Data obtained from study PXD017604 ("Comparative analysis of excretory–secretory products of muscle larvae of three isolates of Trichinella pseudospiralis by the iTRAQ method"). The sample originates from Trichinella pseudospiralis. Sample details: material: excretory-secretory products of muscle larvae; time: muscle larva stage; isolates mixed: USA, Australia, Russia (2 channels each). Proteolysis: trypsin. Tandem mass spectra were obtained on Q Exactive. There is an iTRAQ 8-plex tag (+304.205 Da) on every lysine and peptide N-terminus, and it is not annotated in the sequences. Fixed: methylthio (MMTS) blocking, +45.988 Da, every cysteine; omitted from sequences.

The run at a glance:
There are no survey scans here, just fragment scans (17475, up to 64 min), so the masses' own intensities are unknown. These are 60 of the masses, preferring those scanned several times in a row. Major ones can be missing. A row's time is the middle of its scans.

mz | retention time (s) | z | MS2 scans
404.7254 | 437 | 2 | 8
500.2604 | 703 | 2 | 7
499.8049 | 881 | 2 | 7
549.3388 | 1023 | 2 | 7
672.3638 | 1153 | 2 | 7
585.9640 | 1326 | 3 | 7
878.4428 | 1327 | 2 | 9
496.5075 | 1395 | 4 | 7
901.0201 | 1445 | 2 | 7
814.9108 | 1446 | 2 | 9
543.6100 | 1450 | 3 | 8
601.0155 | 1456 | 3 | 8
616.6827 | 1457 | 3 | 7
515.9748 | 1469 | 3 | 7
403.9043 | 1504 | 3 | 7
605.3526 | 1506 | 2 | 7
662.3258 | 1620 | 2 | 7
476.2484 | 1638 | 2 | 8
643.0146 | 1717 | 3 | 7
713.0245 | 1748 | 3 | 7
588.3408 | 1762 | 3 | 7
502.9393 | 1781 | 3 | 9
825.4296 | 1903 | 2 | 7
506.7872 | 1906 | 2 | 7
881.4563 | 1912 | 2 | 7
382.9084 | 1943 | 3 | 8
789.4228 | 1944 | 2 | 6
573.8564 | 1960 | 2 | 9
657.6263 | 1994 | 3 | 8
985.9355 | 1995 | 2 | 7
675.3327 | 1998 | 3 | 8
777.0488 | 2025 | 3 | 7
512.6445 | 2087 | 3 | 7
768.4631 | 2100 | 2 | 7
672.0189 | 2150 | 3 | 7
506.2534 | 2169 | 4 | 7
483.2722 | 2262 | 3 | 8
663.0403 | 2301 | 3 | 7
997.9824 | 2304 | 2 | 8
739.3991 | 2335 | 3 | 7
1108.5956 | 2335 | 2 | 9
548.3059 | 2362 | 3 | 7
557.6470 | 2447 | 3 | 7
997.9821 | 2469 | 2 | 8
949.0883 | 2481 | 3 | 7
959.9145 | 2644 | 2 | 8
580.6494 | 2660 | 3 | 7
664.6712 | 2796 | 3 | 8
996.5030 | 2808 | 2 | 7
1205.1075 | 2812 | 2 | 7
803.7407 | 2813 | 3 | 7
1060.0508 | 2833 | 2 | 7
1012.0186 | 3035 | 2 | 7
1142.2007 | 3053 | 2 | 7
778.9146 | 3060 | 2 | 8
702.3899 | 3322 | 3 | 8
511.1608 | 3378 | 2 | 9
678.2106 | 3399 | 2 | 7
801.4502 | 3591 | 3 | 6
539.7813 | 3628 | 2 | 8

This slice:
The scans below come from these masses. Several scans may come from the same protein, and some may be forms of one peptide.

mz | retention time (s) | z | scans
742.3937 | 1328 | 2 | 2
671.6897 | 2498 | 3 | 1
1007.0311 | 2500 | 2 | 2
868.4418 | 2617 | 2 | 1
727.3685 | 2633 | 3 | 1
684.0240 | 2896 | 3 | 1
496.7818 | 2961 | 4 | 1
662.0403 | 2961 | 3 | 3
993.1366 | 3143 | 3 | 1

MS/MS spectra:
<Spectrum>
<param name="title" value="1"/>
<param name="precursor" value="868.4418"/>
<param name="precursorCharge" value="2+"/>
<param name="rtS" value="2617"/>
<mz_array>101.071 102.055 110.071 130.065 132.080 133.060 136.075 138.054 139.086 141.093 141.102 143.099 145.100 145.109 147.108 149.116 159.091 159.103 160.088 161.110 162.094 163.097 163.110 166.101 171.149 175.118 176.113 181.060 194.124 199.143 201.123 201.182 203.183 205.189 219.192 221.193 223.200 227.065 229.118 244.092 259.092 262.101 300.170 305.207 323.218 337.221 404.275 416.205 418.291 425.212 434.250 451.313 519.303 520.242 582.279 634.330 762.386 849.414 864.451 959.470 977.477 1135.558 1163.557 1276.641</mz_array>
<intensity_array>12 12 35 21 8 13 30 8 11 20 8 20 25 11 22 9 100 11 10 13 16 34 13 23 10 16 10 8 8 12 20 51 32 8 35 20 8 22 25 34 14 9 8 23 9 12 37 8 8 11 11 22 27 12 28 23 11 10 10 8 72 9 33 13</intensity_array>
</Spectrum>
What each peak is: no ion series assigned
Call: not identified

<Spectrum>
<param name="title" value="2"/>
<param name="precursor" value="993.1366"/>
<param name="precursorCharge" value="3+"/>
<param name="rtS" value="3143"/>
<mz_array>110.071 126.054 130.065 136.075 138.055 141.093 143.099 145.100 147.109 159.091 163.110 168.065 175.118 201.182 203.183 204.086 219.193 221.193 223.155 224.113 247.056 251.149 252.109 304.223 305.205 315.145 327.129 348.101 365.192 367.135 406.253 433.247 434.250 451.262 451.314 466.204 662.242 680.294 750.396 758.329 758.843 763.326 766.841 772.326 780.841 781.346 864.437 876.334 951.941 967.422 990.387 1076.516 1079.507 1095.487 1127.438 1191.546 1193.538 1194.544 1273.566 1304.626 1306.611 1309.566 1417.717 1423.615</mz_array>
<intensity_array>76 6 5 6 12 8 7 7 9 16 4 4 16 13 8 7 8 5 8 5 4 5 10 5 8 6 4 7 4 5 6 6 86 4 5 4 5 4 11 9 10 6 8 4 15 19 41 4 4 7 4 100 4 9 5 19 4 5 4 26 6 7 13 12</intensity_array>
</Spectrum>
What each peak is:
* 110.07 = imm H
* 136.08 = imm Y
* 159.09 = imm W
* 175.12 = y1
* 223.16 = internal HI-CO
* 224.11 = internal NH-CO
* 247.06 = internal PC
* 251.15 = internal HI
* 252.11 = internal NH
* 315.15 = internal WQ
* 327.13 = internal PDN
* 348.10 = internal PCT
* 365.19 = internal NHI
* 367.14 = internal DNH
* 406.25 = a1
* 434.25 = b1
* 451.26 = y3
* 466.20 = internal VDNH
* 680.29 = b3
* 750.40 = y6
* 763.33 = b4-H2O
* 772.33 = b10-NH3^2
* 780.84 = b10^2
* 781.35 = b4
* 864.44 = y7
* 967.42 = b5
* 1076.52 = y9
* 1095.49 = b6
* 1191.55 = y10
* 1194.54 = b7
* 1304.63 = y11
* 1309.57 = b8
* 1417.72 = y12
* 1423.62 = b9
Call: EPCTWQVDNHIIDPDNPMAYLR (99%)

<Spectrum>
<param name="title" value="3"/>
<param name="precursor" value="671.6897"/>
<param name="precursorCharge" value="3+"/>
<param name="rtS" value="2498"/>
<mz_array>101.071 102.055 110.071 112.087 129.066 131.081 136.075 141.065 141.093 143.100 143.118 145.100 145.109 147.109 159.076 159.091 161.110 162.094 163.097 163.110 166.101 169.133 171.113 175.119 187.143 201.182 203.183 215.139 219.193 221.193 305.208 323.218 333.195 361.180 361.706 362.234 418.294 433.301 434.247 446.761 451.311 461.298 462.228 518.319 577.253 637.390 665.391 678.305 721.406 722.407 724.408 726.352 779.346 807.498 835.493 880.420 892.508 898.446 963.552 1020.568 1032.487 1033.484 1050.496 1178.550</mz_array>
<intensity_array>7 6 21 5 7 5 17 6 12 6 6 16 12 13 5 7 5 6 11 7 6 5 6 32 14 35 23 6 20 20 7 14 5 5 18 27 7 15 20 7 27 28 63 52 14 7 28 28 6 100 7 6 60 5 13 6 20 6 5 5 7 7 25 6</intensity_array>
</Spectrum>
What each peak is:
* 101.07 = internal GA-CO
* 102.06 = imm E
* 112.09 = imm R-NH3
* 129.07 = internal GA
* 131.08 = internal GT-CO
* 141.07 = internal GT-H2O
* 143.12 = internal GL-CO
* 159.08 = internal GT
* 171.11 = internal GL
* 175.12 = y1
* 187.14 = internal TL-CO
* 215.14 = internal TL
* 305.21 = whole tag
* 361.18 = y3
* 362.23 = b1
* 433.30 = a2
* 461.30 = b2
* 462.23 = y4
* 518.32 = b3
* 577.25 = y5
* 637.39 = a4
* 665.39 = b4
* 678.31 = y6
* 722.41 = b5
* 779.35 = y7
* 807.50 = a6
* 835.49 = b6
* 892.51 = b7
* 963.55 = b8
* 1020.57 = b9
* 1032.49 = y10-H2O
* 1033.48 = y10-NH3
* 1050.50 = y10
* 1178.55 = y12
Call: GVGFGLGAGTLTTDTGER (99%)

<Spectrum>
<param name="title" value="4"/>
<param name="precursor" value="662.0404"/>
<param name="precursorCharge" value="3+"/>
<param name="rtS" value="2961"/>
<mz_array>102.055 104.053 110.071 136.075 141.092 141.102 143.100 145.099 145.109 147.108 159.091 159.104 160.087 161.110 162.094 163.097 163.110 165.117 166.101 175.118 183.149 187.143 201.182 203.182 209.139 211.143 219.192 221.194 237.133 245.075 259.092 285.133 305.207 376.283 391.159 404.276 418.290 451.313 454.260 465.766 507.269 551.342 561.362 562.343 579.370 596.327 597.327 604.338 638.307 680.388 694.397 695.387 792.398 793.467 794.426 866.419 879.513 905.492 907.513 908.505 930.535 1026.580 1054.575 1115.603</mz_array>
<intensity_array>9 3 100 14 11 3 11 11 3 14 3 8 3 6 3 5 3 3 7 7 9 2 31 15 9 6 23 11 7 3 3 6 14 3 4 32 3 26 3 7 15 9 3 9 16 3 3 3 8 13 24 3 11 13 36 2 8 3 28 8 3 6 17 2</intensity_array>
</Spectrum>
What each peak is:
* 102.06 = imm E
* 110.07 = imm H
* 209.14 = internal HV-CO
* 237.13 = internal HV
* 285.13 = internal FH
* 305.21 = whole tag
* 376.28 = a1
* 391.16 = internal FEN
* 404.28 = b1
* 451.31 = y1
* 465.77 = y5^2
* 551.34 = b2
* 561.36 = y2-H2O
* 562.34 = y2-NH3
* 579.37 = y2
* 596.33 = b7^2
* 680.39 = b3
* 694.40 = y3
* 793.47 = y4
* 794.43 = b4
* 879.51 = a5
* 907.51 = b5
* 930.54 = y5
* 1026.58 = a6
* 1054.58 = b6
Call: VFENLFHVN(+0.98)QK (99%)

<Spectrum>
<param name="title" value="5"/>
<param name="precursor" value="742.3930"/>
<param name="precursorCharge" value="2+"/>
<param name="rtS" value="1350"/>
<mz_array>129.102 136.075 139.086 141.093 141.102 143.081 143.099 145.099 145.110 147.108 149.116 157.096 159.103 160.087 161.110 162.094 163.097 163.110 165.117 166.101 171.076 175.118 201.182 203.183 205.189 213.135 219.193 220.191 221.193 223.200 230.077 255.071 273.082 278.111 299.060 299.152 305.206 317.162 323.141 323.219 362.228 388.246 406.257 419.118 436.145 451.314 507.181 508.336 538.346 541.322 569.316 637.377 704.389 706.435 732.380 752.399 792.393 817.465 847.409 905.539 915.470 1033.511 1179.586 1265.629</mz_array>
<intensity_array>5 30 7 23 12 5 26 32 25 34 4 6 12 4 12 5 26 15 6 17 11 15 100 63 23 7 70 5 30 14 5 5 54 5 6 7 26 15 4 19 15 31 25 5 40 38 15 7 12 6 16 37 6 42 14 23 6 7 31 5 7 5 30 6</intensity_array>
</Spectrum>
What each peak is:
* 136.08 = imm Y
* 406.26 = b1
* 451.31 = y1
* 541.32 = a2
* 569.32 = b2
* 637.38 = y3
* 704.39 = a3
* 732.38 = b3
* 752.40 = y4
* 847.41 = b4
* 915.47 = y5
Call: TYYN(+0.98)GEK (99%)

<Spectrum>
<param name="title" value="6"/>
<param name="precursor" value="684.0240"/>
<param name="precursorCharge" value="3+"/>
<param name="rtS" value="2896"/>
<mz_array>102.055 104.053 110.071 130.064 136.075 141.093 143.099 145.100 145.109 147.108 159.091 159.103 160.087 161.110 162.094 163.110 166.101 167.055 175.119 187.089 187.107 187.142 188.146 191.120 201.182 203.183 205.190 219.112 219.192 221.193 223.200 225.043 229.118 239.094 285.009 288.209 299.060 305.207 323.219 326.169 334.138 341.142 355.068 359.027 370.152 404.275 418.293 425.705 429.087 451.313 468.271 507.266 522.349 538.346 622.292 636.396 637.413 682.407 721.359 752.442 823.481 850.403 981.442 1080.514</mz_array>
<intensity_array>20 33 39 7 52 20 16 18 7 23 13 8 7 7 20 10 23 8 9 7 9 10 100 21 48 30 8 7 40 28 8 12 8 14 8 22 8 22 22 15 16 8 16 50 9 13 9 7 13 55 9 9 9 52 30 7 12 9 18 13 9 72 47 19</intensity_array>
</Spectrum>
What each peak is:
* 102.06 = imm E
* 104.05 = imm M
* 305.21 = whole tag
* 334.14 = internal FAD
* 451.31 = y1
* 507.27 = b2
* 538.35 = y2
* 622.29 = b3
* 637.41 = y3
* 721.36 = b4
* 752.44 = y4
* 823.48 = y5
* 850.40 = b5
* 981.44 = b6
* 1080.51 = b7
Call: SDDVEMVFADVSK (99%)

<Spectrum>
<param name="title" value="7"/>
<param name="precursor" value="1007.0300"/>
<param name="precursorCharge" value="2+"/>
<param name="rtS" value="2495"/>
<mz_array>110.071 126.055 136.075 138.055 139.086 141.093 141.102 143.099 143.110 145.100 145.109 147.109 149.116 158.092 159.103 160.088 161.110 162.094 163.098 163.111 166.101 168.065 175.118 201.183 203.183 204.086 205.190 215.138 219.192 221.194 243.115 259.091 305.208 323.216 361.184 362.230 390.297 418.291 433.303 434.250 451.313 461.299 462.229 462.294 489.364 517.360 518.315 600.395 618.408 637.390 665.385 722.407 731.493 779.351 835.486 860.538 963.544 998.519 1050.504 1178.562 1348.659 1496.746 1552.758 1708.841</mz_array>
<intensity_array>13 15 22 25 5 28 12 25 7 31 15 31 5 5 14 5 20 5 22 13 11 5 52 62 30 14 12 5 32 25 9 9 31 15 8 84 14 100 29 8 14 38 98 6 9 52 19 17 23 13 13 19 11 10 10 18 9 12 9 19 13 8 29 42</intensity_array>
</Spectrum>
Same neutral mass as scan 3, in a different charge state and at about the same time. Shared peaks include scan 3's b6, b8, y1, y3, y4, y7, y10 and y12.
What each peak is:
* 158.09 = y1-NH3
* 175.12 = y1
* 305.21 = whole tag
* 361.18 = y3
* 362.23 = b1
* 433.30 = a2
* 461.30 = b2
* 462.23 = y4
* 518.32 = b3
* 637.39 = a4
* 665.39 = b4
* 722.41 = b5
* 779.35 = y7
* 835.49 = b6
* 963.54 = b8
* 998.52 = parent-NH3^2
* 1050.50 = y10
* 1178.56 = y12
* 1348.66 = y14
* 1552.76 = y16
Call: GVGFGLGAGTLTTDTGER (99%)

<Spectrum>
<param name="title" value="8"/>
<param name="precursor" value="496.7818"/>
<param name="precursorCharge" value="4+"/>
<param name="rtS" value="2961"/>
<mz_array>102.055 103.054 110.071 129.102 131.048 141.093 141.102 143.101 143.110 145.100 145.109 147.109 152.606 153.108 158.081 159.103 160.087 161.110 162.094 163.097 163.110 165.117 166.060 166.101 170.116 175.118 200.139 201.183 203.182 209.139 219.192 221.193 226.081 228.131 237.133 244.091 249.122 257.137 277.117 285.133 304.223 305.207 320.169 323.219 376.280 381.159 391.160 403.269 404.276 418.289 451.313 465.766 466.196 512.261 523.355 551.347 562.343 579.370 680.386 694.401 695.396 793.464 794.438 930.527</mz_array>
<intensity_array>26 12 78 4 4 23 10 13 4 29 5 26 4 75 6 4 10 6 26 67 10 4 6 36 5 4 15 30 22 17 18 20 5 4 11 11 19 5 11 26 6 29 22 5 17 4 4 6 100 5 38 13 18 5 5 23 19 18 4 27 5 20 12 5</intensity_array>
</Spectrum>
The same neutral mass as scan 4, in a different charge state and at about the same time. Shared peaks include that scan's b3, b4, y1, y2, y3, y4, y5 and y5^2.
What each peak is:
* 102.06 = imm E
* 110.07 = imm H
* 376.28 = a1
* 391.16 = internal FEN
* 404.28 = b1
* 451.31 = y1
* 465.77 = y5^2
* 512.26 = internal NLFH
* 523.36 = a2
* 551.35 = b2
* 562.34 = y2-NH3
* 579.37 = y2
* 680.39 = b3
* 694.40 = y3
* 793.46 = y4
* 794.44 = b4
* 930.53 = y5
Call: VFENLFHVN(+0.98)QK (99%)

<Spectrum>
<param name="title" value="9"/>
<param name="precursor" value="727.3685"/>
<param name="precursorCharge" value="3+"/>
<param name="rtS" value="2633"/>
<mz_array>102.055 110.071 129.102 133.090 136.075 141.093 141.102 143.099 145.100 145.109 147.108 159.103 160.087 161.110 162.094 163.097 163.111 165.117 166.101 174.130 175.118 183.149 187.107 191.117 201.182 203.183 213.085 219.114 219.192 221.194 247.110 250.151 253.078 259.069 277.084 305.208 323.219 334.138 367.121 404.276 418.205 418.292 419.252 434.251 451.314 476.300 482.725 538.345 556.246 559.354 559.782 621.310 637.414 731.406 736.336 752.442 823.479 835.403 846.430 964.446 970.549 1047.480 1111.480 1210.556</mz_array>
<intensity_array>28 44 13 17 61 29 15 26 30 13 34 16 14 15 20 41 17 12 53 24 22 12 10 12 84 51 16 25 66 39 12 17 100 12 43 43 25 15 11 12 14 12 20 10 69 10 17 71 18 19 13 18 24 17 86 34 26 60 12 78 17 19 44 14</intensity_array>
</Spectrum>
Compared with scan 6, the neutral mass is about 130.03 Da heavier. The peaks in common include scan 6's y1, y2, y3, y4 and y5. Moved by the same mass: scan 6's b6 to 1111.48 (b7 here), b7 to 1210.56 (b8 here).
What each peak is:
* 102.06 = imm E
* 305.21 = whole tag
* 334.14 = internal FAD
* 419.25 = b1
* 451.31 = y1
* 538.35 = y2
* 621.31 = b3
* 637.41 = y3
* 736.34 = b4
* 752.44 = y4
* 823.48 = y5
* 835.40 = b5
* 964.45 = b6
* 970.55 = y6
* 1047.48 = b7-CH4SO
* 1111.48 = b7
* 1210.56 = b8
Call: NSDDVEM(+15.99)VFADVSK (99%)

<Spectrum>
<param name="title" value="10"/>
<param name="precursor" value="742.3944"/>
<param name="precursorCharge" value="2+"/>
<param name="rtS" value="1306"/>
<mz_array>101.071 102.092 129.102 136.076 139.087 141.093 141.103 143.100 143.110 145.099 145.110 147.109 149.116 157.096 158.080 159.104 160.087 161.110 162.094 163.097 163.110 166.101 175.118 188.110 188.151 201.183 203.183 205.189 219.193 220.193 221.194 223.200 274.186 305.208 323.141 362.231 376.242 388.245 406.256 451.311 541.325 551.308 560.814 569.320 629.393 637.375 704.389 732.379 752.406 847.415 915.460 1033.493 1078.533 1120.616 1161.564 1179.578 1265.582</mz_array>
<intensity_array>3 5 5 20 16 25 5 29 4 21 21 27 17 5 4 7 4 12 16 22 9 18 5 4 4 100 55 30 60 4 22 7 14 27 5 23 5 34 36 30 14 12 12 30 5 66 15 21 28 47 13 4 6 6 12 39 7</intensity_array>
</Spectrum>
Same precursor as scan 5. Shared peaks include that scan's b1, b2, b3, b4, y1, y3, y4 and y5.
What each peak is:
* 136.08 = imm Y
* 305.21 = whole tag
* 406.26 = b1
* 451.31 = y1
* 541.33 = a2
* 551.31 = b2-H2O
* 569.32 = b2
* 637.38 = y3
* 704.39 = a3
* 732.38 = b3
* 752.41 = y4
* 847.42 = b4
* 915.46 = y5
* 1033.49 = b6
* 1078.53 = y6
Call: TYYN(+0.98)GEK (98%)

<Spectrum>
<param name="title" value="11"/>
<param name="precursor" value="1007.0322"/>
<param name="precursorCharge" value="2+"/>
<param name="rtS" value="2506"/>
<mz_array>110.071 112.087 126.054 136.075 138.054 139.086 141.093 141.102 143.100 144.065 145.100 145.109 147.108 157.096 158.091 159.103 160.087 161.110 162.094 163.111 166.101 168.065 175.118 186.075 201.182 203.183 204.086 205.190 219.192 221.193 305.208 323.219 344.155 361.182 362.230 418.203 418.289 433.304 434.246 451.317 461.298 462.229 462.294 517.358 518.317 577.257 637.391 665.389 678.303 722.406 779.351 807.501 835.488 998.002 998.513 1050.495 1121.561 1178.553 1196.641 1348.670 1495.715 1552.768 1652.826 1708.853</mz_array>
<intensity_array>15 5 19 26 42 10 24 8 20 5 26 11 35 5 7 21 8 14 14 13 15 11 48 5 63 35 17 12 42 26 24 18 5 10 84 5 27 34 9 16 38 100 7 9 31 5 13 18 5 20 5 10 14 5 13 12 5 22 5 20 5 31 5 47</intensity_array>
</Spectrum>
Same neutral mass as scan 3, at another charge and at about the same time. The peaks in common include scan 3's y1, y3, y4, y5, y6, y7, y10 and y12.
What each peak is:
* 112.09 = imm R-NH3
* 157.10 = internal VG
* 158.09 = y1-NH3
* 175.12 = y1
* 344.16 = y3-NH3
* 361.18 = y3
* 362.23 = b1
* 433.30 = a2
* 461.30 = b2
* 462.23 = y4
* 518.32 = b3
* 577.26 = y5
* 637.39 = a4
* 665.39 = b4
* 678.30 = y6
* 722.41 = b5
* 779.35 = y7
* 807.50 = a6
* 835.49 = b6
* 998.51 = parent-NH3^2
* 1050.50 = y10
* 1121.56 = y11
* 1178.55 = y12
* 1348.67 = y14
* 1495.72 = y15
* 1552.77 = y16
Call: GVGFGLGAGTLTTDTGER (99%)

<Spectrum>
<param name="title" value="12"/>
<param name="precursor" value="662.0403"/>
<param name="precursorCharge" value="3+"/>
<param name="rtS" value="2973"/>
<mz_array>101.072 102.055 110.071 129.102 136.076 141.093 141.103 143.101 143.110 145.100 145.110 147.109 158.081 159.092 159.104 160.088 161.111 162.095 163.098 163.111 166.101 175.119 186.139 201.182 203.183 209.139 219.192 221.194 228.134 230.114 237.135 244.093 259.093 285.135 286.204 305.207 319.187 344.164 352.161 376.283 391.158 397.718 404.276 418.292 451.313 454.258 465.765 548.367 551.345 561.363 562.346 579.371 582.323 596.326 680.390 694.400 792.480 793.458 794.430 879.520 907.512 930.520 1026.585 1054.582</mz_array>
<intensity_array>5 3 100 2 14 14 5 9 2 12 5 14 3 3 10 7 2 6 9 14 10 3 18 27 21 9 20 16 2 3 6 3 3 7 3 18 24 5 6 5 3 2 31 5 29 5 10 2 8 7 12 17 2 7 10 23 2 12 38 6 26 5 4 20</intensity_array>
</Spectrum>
The same precursor as scan 4 and at about the same time. The peaks in common include that scan's b6, b7^2, y1, y2, y3, y4, y5 and y5^2.
What each peak is:
* 101.07 = imm Q
* 102.06 = imm E
* 110.07 = imm H
* 209.14 = internal HV-CO
* 228.13 = internal NL
* 237.14 = internal HV
* 244.09 = internal EN
* 285.14 = internal FH
* 352.16 = internal HVN(+0.98)
* 376.28 = a1
* 391.16 = internal FEN
* 404.28 = b1
* 451.31 = y1
* 465.77 = y5^2
* 551.35 = b2
* 561.36 = y2-H2O
* 562.35 = y2-NH3
* 579.37 = y2
* 596.33 = b7^2
* 680.39 = b3
* 694.40 = y3
* 793.46 = y4
* 794.43 = b4
* 879.52 = a5
* 907.51 = b5
* 930.52 = y5
* 1026.59 = a6
* 1054.58 = b6
Call: VFENLFHVN(+0.98)QK (99%)

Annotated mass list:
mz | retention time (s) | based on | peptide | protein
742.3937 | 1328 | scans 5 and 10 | TYYN(+0.98)GEK | Ccnk
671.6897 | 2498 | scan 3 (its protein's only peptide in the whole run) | GVGFGLGAGTLTTDTGER | Csrp2 (rests on one peptide)
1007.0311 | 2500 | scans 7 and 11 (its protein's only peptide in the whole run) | GVGFGLGAGTLTTDTGER | Csrp2 (rests on one peptide)
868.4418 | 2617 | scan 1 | unassigned | -
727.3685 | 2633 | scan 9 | NSDDVEM(+15.99)VFADVSK | Ccnk
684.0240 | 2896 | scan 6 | SDDVEMVFADVSK | Ccnk
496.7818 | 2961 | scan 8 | VFENLFHVN(+0.98)QK | Uncharacterized protein (A0A0V0Y950)
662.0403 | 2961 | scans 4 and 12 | VFENLFHVN(+0.98)QK | Uncharacterized protein (A0A0V0Y950)
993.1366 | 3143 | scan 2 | EPCTWQVDNHIIDPDNPMAYLR | Uncharacterized protein (A0A0V0Y950)

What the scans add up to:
- Scans 2, 4, 8 and 12: 2 peptides of Uncharacterized protein (T4A_10950, A0A0V0Y950). These scans cover residues 64-74 and 142-163 of its 255 residues.
- Scans 5, 6, 9 and 10: 3 peptides of Cyclin-K (Ccnk, A0A0V1JFV6). These scans cover residues 744-750 and 969-982 of its 1028 residues.